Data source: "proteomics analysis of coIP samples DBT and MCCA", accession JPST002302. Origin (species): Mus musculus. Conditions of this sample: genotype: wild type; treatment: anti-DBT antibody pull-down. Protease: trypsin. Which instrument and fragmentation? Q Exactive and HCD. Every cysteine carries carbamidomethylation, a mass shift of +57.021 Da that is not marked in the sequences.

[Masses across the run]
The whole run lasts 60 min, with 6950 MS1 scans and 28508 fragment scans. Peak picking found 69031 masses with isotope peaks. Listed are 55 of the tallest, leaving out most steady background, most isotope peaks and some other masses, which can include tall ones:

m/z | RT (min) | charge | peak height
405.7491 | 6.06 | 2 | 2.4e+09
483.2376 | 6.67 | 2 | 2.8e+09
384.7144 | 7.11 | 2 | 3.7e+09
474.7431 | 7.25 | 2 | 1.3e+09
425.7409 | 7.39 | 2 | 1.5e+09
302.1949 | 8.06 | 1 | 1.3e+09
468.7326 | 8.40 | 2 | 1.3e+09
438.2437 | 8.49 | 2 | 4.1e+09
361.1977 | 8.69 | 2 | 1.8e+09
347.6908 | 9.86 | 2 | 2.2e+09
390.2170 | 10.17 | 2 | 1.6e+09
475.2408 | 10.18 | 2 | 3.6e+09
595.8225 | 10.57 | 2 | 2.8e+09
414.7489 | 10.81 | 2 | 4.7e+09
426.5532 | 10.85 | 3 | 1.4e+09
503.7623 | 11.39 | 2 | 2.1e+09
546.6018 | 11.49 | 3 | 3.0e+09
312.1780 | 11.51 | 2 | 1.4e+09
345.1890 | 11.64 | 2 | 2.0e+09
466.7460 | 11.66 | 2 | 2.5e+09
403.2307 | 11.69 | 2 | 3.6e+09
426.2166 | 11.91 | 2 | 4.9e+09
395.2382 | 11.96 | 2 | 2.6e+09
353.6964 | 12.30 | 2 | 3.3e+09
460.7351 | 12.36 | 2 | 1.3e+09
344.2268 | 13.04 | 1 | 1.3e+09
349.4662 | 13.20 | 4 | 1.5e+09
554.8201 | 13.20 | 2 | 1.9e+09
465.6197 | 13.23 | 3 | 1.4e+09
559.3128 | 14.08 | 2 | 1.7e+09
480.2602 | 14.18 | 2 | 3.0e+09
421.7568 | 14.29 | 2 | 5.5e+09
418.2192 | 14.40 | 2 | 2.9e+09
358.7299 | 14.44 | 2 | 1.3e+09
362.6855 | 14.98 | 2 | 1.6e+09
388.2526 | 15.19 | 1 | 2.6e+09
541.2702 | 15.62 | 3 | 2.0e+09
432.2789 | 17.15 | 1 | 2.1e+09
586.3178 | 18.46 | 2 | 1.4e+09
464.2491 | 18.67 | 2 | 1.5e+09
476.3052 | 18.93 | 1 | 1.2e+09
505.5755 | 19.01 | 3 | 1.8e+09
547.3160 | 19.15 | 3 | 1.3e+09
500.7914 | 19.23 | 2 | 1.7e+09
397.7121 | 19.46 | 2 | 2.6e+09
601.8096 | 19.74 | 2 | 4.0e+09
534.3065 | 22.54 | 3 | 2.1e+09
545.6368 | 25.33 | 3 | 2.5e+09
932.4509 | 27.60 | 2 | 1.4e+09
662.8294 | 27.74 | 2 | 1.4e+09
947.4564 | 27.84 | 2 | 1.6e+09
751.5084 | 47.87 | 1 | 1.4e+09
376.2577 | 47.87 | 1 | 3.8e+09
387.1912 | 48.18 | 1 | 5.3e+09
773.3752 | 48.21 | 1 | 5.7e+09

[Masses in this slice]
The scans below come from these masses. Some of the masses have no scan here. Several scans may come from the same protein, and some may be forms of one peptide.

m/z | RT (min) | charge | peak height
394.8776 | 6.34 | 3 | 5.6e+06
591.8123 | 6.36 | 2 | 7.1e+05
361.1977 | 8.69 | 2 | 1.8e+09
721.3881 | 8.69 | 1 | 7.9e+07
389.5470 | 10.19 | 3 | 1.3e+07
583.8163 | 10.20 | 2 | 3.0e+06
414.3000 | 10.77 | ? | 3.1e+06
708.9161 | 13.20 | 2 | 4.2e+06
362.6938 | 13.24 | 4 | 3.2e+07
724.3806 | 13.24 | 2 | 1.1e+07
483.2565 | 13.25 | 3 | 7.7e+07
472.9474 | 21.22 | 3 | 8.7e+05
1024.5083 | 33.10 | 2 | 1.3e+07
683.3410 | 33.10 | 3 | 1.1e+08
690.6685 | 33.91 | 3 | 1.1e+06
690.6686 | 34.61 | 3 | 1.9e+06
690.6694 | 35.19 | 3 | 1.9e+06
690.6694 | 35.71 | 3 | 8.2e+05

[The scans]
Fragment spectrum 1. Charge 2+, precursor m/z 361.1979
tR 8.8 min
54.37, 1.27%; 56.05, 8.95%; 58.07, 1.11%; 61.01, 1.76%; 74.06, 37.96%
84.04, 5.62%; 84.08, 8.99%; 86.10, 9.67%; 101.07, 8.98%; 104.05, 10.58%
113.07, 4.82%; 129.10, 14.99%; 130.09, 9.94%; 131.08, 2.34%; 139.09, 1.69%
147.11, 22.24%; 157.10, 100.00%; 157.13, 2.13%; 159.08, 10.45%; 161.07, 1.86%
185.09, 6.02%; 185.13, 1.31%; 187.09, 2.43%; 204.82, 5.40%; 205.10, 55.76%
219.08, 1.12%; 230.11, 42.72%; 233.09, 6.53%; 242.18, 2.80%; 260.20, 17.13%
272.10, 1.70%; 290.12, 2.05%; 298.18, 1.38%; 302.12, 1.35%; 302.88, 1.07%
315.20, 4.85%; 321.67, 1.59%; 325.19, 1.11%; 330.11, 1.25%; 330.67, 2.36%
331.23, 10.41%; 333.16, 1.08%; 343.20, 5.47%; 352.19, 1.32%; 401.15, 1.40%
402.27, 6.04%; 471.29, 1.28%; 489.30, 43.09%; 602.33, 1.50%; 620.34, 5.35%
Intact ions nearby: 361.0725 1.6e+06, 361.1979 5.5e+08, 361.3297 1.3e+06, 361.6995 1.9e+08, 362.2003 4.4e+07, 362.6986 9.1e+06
Peak annotations:
y1 +K 147.11
y2 +L 260.20
y3 +A 331.23
y4 +A 402.27
y5 +S 489.30
y6 +M 620.34
b2 +TM 233.09
y1-H2O 129.10
y1-NH3 130.09
y2-H2O 242.18
y5-H2O 471.29
y6-H2O 602.33
b3-H2O 302.12
a1 74.06
a2 205.10
prec-H2O++ 352.19
SA-CO internal 131.08
AL-CO internal 157.13
SA internal 159.08
AL internal 185.13
MS internal 219.08
SAA internal 230.11
MSA-H2O internal 272.10
MSA internal 290.12
SAAL internal 343.20
K-NH3 immonium 84.08
L/I immonium 86.10
M immonium 104.05
Peptide call: TMSAALK
Confidence: very strong
Source protein: Lipoamide acyltransferase component of branched-chain alpha-keto acid dehydrogenase complex, mitochondrial (Dbt, P53395)

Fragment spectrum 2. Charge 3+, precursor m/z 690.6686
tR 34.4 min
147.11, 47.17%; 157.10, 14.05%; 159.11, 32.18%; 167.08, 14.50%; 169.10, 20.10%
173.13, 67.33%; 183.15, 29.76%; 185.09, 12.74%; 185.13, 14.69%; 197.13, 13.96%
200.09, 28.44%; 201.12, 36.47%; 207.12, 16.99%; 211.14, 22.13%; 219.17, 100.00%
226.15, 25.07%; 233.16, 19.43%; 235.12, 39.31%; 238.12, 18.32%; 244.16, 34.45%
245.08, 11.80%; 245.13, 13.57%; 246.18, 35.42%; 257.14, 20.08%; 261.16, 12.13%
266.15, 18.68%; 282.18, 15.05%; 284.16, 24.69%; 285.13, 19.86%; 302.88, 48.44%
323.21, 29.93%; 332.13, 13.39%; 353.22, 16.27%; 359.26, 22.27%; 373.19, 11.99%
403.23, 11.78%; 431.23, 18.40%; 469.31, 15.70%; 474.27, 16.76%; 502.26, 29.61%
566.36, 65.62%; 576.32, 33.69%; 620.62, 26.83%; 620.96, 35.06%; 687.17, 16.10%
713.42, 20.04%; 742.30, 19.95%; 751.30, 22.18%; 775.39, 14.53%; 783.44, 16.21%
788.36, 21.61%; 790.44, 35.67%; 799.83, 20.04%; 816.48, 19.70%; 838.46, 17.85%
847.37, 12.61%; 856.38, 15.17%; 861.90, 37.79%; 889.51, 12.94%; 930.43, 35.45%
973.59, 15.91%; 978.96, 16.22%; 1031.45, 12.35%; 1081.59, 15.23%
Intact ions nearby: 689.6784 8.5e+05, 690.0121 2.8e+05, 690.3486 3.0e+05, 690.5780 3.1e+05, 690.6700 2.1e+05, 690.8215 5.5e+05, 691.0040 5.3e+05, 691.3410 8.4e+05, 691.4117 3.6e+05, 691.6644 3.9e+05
Peak annotations:
y1 +K 147.11
y2 +V 246.18
y3 +L 359.26
y4++ +Q 244.16
y7 +DLT 816.48
y13++ 788.36
y14++ +F 861.90
y15++ +H 930.43
y15+++ 620.62
y16++ +P 978.96
b2 +IP 211.14
b14++ 856.38
y4-H2O 469.31
b14-H2O++ 847.37
a2 183.15
y15+++ isotope 620.96
Peptide call: IPHFGYCDEIDLTQLVK plus a sodium ion in place of a proton (+21.982 Da), site not determined
Confidence: strong
Source protein: Lipoamide acyltransferase component of branched-chain alpha-keto acid dehydrogenase complex, mitochondrial (Dbt, P53395)

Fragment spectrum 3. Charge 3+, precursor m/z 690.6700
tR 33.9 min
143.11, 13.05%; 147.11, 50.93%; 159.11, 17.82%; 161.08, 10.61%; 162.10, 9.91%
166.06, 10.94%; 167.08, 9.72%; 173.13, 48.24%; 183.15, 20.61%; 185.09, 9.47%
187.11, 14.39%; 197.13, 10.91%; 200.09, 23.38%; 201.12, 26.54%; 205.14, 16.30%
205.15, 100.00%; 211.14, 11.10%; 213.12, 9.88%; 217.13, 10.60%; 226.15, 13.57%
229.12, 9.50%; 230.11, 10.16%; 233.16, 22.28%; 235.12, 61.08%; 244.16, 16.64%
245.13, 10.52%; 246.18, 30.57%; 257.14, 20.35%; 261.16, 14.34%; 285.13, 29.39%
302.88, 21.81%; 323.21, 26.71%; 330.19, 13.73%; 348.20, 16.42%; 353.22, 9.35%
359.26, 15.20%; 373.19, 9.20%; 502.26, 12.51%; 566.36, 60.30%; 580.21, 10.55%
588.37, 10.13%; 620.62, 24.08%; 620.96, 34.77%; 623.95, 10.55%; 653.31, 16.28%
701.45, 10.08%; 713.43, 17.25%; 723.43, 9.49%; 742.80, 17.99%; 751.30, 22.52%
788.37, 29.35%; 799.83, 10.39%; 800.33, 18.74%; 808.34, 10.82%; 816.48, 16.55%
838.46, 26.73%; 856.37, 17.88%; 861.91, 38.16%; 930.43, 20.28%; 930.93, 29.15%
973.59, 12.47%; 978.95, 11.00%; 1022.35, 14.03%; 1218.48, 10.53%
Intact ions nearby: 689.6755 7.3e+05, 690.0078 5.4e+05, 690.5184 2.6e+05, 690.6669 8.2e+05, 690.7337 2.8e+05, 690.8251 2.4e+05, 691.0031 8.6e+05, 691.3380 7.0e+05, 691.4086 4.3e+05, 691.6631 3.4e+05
The same precursor as scan 2 and at about the same time. A modification may sit on another residue here, which would move the fragments between the two sites. Shared peaks include scan 2's y2, y3, y4++, y13++, y14++, y15++, y15+++ and y16++.
Peak annotations:
y1 +K 147.11
y2 +V 246.18
y3 +L 359.26
y4++ +Q 244.16
y5 +T 588.37
y6 +L 701.45
y7 +D[+21.9819] 838.46
y13++ 788.37
y14++ +F 861.91
y15++ +H 930.43
y15+++ 620.62
y16++ +P 978.95
b2 +IP 211.14
b3 +H 348.20
b14++ 856.37
b3-H2O 330.19
a2 183.15
y15+++ isotope 620.96
y15++ isotope 930.93
Peptide call: IPHFGYCDEIDLTQLVK with a sodium ion in place of a proton (+21.982 Da) (unlocalised)
Confidence: strong
Source protein: Lipoamide acyltransferase component of branched-chain alpha-keto acid dehydrogenase complex, mitochondrial (Dbt, P53395)

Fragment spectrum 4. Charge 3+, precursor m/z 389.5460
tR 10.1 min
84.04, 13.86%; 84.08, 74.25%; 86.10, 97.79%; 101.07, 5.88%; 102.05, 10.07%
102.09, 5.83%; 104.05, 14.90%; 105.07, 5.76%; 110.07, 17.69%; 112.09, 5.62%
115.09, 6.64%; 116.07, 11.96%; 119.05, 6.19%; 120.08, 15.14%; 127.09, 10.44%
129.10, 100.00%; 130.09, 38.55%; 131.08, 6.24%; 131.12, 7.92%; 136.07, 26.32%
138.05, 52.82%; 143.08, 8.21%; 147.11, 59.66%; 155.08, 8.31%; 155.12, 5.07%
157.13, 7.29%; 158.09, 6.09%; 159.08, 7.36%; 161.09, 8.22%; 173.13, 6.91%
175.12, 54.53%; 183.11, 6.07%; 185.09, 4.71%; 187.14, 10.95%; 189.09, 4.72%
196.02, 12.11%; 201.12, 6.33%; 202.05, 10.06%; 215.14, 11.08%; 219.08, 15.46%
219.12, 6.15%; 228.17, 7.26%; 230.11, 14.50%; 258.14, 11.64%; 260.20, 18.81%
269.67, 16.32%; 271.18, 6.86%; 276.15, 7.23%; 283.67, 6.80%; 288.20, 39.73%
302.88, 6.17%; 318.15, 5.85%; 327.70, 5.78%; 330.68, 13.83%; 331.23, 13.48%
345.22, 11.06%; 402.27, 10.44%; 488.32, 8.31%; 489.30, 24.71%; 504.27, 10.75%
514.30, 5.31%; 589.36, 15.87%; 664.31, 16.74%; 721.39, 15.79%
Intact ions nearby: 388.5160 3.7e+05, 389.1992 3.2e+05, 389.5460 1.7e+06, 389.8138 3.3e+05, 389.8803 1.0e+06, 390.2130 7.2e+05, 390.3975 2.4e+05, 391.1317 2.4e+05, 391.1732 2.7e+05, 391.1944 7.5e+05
Relative to scan 1, this peptide measures about 445.23 Da heavier. Recurring here: scan 1's y1, y2, y3, y4 and y5.
Peak annotations:
y1 +K 147.11
y2 +L 260.20
y3 +A 331.23
y4 +A 402.27
y5 +S 489.30
y7 +TM 721.39
b2 +AM[+15.9949] 219.08
b3 +V 318.15
y1-H2O 129.10
y1-NH3 130.09
b2-CH4SO 155.08
SAA internal 230.11
K-NH3 immonium 84.08
L/I immonium 86.10
M immonium 104.05
Peptide call: AM[+15.9949]VKTMSAALK
Confidence: very strong
Source protein: Lipoamide acyltransferase component of branched-chain alpha-keto acid dehydrogenase complex, mitochondrial (Dbt, P53395)

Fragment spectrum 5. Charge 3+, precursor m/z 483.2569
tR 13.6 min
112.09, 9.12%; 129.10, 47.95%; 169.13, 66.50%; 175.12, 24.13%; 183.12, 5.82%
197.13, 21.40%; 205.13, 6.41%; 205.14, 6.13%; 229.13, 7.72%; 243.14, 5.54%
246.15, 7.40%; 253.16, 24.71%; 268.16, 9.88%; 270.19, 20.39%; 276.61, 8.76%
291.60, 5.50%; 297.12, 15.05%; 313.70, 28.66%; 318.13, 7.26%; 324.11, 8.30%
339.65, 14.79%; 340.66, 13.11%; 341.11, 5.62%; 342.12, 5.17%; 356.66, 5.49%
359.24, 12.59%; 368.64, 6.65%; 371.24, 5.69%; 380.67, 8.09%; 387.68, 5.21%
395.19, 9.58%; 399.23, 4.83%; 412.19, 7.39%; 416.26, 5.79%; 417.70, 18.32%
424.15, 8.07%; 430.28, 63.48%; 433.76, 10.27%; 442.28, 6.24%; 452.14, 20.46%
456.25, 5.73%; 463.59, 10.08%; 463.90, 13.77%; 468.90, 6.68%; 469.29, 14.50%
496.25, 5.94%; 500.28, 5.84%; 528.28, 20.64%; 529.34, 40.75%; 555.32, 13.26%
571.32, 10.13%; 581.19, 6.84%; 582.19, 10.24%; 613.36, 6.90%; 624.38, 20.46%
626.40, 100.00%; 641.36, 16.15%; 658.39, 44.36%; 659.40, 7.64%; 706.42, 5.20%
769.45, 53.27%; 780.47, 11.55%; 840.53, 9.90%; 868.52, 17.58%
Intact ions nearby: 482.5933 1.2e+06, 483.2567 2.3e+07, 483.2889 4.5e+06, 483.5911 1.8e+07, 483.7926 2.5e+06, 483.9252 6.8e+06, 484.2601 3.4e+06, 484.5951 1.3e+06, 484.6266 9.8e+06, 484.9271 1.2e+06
Peak annotations:
y1 +R 175.12
y2 +A 246.15
y3 +L 359.24
y4 +A 430.28
y5 +V 529.34
y6 +P 626.40
y6++ 313.70
b2 +LR 270.19
b3 +E[+52.9115] 452.14
b4 +E 581.19
y2-NH3 229.13
b2-NH3 253.16
a3 424.15
PVA internal 268.16
R-NH3 immonium 112.09
Peptide call: LREELKPVALAR + an iron(III) ion in place of three protons (+52.911 Da) (site open)
Confidence: strong
Source protein: Lipoamide acyltransferase component of branched-chain alpha-keto acid dehydrogenase complex, mitochondrial (Dbt, P53395)

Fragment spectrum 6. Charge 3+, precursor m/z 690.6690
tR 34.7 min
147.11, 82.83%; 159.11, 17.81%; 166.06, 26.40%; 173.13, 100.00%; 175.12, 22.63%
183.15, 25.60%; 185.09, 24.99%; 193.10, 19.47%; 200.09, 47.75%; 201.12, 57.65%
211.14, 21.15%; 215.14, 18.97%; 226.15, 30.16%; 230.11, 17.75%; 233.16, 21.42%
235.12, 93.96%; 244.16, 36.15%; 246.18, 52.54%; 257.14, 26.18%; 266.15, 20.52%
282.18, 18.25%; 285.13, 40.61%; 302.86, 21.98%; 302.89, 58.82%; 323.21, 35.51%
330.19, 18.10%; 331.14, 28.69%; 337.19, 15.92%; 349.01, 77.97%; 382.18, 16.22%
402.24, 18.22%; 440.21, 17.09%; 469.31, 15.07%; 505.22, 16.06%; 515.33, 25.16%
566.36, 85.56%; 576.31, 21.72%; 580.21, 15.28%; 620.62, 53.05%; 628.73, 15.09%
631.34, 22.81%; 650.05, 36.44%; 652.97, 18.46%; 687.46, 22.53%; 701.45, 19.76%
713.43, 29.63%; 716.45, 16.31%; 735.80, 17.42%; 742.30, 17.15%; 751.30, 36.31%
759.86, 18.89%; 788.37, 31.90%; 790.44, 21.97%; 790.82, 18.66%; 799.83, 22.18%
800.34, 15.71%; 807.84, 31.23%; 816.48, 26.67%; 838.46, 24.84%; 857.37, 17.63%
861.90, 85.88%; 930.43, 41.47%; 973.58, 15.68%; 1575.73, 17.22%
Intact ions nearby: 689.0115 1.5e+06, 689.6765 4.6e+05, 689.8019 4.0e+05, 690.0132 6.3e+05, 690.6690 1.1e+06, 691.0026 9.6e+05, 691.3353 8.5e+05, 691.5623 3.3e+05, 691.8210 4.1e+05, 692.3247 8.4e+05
The same precursor as scan 2 and at about the same time. Shared peaks include that scan's y1, y2, y4++, y7, y13++, y14++, y15++ and y15+++.
Peak annotations:
y1 +K 147.11
y2 +V 246.18
y4++ +QL 244.16
y6 +LT 701.45
y7 +D 816.48
y12++ 759.86
y13 +G 1575.73
y13++ 788.37
y14++ +F 861.90
y15++ +H 930.43
y15+++ 620.62
y16+++ +P 652.97
b2 +IP 211.14
y4-H2O 469.31
b3-H2O 330.19
b7-H2O 857.37
a2 183.15
PHF internal 382.18
Peptide call: IPHFGYCDEIDLTQLVK plus a sodium ion in place of a proton (+21.982 Da), site not determined
Confidence: strong
Source protein: Lipoamide acyltransferase component of branched-chain alpha-keto acid dehydrogenase complex, mitochondrial (Dbt, P53395)

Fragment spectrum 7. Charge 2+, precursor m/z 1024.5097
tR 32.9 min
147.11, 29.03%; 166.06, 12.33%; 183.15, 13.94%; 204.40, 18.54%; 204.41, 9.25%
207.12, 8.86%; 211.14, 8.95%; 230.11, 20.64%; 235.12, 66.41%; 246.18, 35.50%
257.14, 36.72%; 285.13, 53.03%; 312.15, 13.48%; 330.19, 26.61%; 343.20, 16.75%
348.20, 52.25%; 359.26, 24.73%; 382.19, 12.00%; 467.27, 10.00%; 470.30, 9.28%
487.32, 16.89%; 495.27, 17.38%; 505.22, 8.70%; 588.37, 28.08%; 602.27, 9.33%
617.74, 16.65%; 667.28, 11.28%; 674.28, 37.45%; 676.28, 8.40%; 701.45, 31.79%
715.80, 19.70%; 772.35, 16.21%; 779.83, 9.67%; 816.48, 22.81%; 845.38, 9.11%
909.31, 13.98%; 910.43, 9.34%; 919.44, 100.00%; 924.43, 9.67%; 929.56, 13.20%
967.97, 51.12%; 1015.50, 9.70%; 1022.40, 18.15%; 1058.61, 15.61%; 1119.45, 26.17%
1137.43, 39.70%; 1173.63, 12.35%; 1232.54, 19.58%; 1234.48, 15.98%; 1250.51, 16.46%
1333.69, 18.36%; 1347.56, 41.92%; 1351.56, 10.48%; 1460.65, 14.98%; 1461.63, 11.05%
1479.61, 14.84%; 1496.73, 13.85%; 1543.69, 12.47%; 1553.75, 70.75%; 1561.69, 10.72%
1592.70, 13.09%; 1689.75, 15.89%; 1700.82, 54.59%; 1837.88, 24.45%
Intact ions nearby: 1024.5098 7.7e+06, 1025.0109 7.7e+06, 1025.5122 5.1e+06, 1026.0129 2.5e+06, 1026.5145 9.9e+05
Compared with scan 2, the neutral mass is about 21.98 Da lighter. The peaks in common include scan 2's b2, y1, y2, y3 and y7. Shifted by that mass, divided by the ion's charge: that scan's b14++ to 845.38, y15++ to 919.44, y16++ to 967.97.
Peak annotations:
y1 +K 147.11
y2 +V 246.18
y3 +L 359.26
y4 +Q 487.32
y5 +T 588.37
y6 +L 701.45
y7 +D 816.48
y8 +I 929.56
y9 +E 1058.61
y10 +D 1173.63
y12 +YC 1496.73
y13 +G 1553.75
y14 +F 1700.82
y15 +H 1837.88
y15++ 919.44
y16++ +P 967.97
b2 +IP 211.14
b3 +H 348.20
b4 +F 495.27
b9 1119.45
b10 +I 1232.54
b11 +D 1347.56
b11++ 674.28
b12 +L 1460.65
b13 +T 1561.69
b14 +Q 1689.75
b14++ 845.38
y4-NH3 470.30
y15-H2O++ 910.43
b3-H2O 330.19
b13-H2O 1543.69
b13-H2O++ 772.35
a2 183.15
a4 467.27
prec-H2O++ 1015.50
PH-CO internal 207.12
TQ internal 230.11
PH internal 235.12
HF-CO internal 257.14
HF internal 285.13
LTQ internal 343.20
PHF internal 382.19
HFGY internal 505.22
PHFGY internal 602.27
Peptide call: IPHFGYCDEIDLTQLVK
Confidence: very strong
Source protein: Lipoamide acyltransferase component of branched-chain alpha-keto acid dehydrogenase complex, mitochondrial (Dbt, P53395)

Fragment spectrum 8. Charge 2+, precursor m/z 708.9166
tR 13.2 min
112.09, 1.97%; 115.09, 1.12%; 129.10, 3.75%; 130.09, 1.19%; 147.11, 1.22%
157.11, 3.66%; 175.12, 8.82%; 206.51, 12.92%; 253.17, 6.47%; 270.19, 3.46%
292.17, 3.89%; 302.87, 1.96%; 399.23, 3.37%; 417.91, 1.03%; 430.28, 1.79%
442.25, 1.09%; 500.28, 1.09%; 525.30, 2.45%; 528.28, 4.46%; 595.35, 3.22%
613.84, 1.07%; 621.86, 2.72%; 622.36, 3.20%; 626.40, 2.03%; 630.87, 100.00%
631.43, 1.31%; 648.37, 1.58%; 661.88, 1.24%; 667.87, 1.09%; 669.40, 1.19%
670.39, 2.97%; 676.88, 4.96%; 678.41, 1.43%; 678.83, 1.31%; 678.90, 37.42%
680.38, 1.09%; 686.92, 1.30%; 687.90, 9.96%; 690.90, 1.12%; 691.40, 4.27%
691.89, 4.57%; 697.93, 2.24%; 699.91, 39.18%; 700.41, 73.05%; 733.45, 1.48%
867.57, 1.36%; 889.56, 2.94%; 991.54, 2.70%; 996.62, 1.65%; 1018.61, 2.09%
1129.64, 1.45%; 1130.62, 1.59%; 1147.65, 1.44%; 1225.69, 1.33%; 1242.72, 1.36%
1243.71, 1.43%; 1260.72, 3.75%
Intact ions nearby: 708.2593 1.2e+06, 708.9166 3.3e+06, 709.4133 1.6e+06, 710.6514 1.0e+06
Compared with scan 5, this peptide measures about 30.93 Da lighter. The peaks in common include that scan's b2, y1, y4 and y6.
Peak annotations:
y1 +R 175.12
y4 +ALA 430.28
y6 +PV 626.40
y8 +LK 867.57
y9 +E[+21.9819] 1018.61
y10 +E 1147.65
b2 +LR 270.19
b3 +E 399.23
b11 1242.72
b11++ 621.86
y1-H2O 157.11
y10-H2O 1129.64
y10-NH3 1130.62
b2-NH3 253.17
b11-NH3 1225.69
prec-H2O++ 699.91
prec-NH3++ 700.41
R-NH3 immonium 112.09
b11++ isotope 622.36
Peptide call: LREELKPVALAR with a sodium ion in place of a proton (+21.982 Da); the site is not settled
Confidence: moderate
Source protein: Lipoamide acyltransferase component of branched-chain alpha-keto acid dehydrogenase complex, mitochondrial (Dbt, P53395), if the peptide is right

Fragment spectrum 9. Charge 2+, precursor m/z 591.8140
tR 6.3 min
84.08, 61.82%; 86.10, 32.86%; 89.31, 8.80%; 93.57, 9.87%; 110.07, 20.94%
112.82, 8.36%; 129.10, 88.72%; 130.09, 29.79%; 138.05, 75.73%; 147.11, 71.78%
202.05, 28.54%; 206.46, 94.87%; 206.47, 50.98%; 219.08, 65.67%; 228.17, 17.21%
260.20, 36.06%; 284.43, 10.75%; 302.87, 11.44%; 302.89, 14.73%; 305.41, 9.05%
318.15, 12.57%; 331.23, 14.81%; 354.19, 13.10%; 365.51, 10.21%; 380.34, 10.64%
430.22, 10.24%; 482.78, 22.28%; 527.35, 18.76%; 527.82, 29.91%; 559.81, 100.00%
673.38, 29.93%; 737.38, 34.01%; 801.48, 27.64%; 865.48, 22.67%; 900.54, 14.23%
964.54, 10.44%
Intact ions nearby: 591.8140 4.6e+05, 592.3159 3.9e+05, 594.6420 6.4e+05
Against scan 4, the neutral mass is about 16.00 Da heavier. Shared peaks include that scan's b2, b3, y1, y2 and y3. Moved by the same mass: scan 4's y7 to 737.38.
Peak annotations:
y1 +K 147.11
y2 +L 260.20
y3 +A 331.23
y7 737.38
y8 +K 865.48
y9 +V 964.54
y9++ 482.78
b2 +AM[+15.9949] 219.08
b3 +V 318.15
y1-H2O 129.10
y1-NH3 130.09
y7-CH4SO 673.38
y8-CH4SO 801.48
y9-CH4SO 900.54
prec-CH4SO++ 559.81
K-NH3 immonium 84.08
L/I immonium 86.10
Peptide call: AM[+15.9949]VKTM[+15.9949]SAALK
Confidence: very strong
Source protein: Lipoamide acyltransferase component of branched-chain alpha-keto acid dehydrogenase complex, mitochondrial (Dbt, P53395)

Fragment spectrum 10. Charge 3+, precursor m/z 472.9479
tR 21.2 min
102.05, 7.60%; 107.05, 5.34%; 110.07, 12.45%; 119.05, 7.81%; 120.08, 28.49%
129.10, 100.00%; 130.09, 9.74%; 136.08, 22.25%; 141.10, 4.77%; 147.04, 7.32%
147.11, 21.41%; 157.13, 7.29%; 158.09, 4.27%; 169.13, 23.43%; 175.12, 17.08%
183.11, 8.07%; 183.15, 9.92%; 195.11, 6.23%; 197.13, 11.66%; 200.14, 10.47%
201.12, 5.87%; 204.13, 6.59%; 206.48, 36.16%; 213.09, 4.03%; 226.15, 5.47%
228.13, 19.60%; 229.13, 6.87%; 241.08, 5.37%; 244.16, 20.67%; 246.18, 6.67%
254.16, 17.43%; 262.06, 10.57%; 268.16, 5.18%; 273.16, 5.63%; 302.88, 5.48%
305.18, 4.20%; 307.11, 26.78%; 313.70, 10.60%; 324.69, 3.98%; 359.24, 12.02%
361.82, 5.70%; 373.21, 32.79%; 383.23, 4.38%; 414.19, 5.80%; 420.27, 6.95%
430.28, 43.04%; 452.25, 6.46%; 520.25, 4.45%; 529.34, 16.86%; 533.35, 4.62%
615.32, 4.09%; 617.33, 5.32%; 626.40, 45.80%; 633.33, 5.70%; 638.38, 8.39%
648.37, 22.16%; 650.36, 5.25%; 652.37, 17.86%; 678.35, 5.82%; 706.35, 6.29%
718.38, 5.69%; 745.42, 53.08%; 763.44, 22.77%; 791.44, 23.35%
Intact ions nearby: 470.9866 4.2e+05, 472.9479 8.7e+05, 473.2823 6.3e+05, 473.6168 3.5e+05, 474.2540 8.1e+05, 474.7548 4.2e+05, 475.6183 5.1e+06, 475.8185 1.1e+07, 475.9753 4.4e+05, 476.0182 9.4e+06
Against scan 5, the neutral mass is about 30.93 Da lighter. The peaks in common include scan 5's y1, y3, y4, y5, y6 and y6++.
Peak annotations:
y1 +R 175.12
y3 +LA 359.24
y4 +A 430.28
y5 +V 529.34
y6 +P 626.40
y6++ 313.70
y11++ 652.37
b6 791.44
y1-NH3 158.09
y2-NH3 229.13
a6 763.44
PVA internal 268.16
E immonium 102.05
Peptide call: LREELKPVALAR, carrying a sodium ion in place of a proton (+21.982 Da) at an undetermined site
Confidence: strong
Source protein: Lipoamide acyltransferase component of branched-chain alpha-keto acid dehydrogenase complex, mitochondrial (Dbt, P53395)

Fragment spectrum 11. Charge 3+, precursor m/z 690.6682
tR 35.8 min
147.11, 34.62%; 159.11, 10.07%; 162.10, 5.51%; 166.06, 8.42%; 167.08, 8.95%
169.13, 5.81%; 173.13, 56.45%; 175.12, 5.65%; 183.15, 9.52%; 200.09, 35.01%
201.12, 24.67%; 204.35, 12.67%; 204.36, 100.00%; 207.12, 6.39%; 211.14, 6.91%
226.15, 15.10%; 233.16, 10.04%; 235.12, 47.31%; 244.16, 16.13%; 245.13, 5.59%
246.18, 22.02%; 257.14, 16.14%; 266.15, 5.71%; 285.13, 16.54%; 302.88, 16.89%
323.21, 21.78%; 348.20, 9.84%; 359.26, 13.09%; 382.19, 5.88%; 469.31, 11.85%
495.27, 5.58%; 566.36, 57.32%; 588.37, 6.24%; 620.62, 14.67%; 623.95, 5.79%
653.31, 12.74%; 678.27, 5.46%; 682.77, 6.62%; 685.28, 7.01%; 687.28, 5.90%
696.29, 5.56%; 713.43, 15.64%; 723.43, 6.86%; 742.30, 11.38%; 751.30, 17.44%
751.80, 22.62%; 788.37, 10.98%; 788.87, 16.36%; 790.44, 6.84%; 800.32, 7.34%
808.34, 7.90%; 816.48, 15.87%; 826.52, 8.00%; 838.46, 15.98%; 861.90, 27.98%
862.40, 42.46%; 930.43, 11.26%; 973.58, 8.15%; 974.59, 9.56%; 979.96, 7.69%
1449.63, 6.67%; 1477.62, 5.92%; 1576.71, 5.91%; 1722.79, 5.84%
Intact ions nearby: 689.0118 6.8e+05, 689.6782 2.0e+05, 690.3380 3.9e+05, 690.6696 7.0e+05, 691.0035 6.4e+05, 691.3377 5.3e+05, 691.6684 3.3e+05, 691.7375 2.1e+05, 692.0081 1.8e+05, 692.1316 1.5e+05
The same precursor as scan 2. A modification may sit on another residue here, which would move the fragments between the two sites. Recurring here: that scan's y1, y2, y3, y4++, y13++, y14++, y15++ and y15+++.
Peak annotations:
y1 +K 147.11
y2 +V 246.18
y3 +L 359.26
y4++ +Q 244.16
y5 +T 588.37
y7 +D[+21.9819]L 838.46
y13++ 788.37
y14 +F 1722.79
y14++ 861.90
y15++ +H 930.43
y15+++ 620.62
b2 +IP 211.14
b3 +H 348.20
b4 +F 495.27
b11++ 685.28
y4-H2O 469.31
a2 183.15
PHF internal 382.19
y13++ isotope 788.87
y14++ isotope 862.40
Peptide call: IPHFGYCDEIDLTQLVK, carrying a sodium ion in place of a proton (+21.982 Da) at an undetermined site
Confidence: strong
Source protein: Lipoamide acyltransferase component of branched-chain alpha-keto acid dehydrogenase complex, mitochondrial (Dbt, P53395)

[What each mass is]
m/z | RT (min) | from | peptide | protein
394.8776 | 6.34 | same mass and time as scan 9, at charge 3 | AM[+15.9949]VKTM[+15.9949]SAALK | Dbt
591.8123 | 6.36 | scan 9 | AM[+15.9949]VKTM[+15.9949]SAALK | Dbt
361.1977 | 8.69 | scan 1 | TMSAALK | Dbt
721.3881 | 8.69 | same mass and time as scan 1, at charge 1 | TMSAALK | Dbt
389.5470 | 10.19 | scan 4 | AM[+15.9949]VKTMSAALK | Dbt
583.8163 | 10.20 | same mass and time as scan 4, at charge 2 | AM[+15.9949]VKTMSAALK | Dbt
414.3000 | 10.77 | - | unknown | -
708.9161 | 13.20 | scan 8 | LREELKPVALAR with a sodium ion in place of a proton (+21.982 Da); the site is not settled (uncertain) | Dbt, if the peptide is right
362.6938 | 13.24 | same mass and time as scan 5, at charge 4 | LREELKPVALAR plus an iron(III) ion in place of three protons (+52.911 Da), site not determined | Dbt
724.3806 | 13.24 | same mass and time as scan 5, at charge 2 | LREELKPVALAR, carrying an iron(III) ion in place of three protons (+52.911 Da) at an undetermined site | Dbt
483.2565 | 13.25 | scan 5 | LREELKPVALAR with an iron(III) ion in place of three protons (+52.911 Da); the site is not settled | Dbt
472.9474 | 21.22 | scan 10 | LREELKPVALAR and a sodium ion in place of a proton (+21.982 Da), position not fixed by the fragments | Dbt
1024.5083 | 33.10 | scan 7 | IPHFGYCDEIDLTQLVK | Dbt
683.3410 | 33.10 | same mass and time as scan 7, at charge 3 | IPHFGYCDEIDLTQLVK | Dbt
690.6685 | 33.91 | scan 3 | IPHFGYCDEIDLTQLVK and a sodium ion in place of a proton (+21.982 Da), position not fixed by the fragments | Dbt
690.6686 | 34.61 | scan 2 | IPHFGYCDEIDLTQLVK, carrying a sodium ion in place of a proton (+21.982 Da) at an undetermined site | Dbt
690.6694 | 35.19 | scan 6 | IPHFGYCDEIDLTQLVK + a sodium ion in place of a proton (+21.982 Da) (site open) | Dbt
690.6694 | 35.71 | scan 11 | IPHFGYCDEIDLTQLVK + a sodium ion in place of a proton (+21.982 Da) (site open) | Dbt

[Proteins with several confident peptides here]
- Scans 1, 2, 3, 4, 5, 6, 7, 9, 10 and 11: 4 peptides of Lipoamide acyltransferase component of branched-chain alpha-keto acid dehydrogenase complex, mitochondrial (Dbt, P53395). These scans cover residues 262-301 of its 482 residues. Scan 8 may belong here too.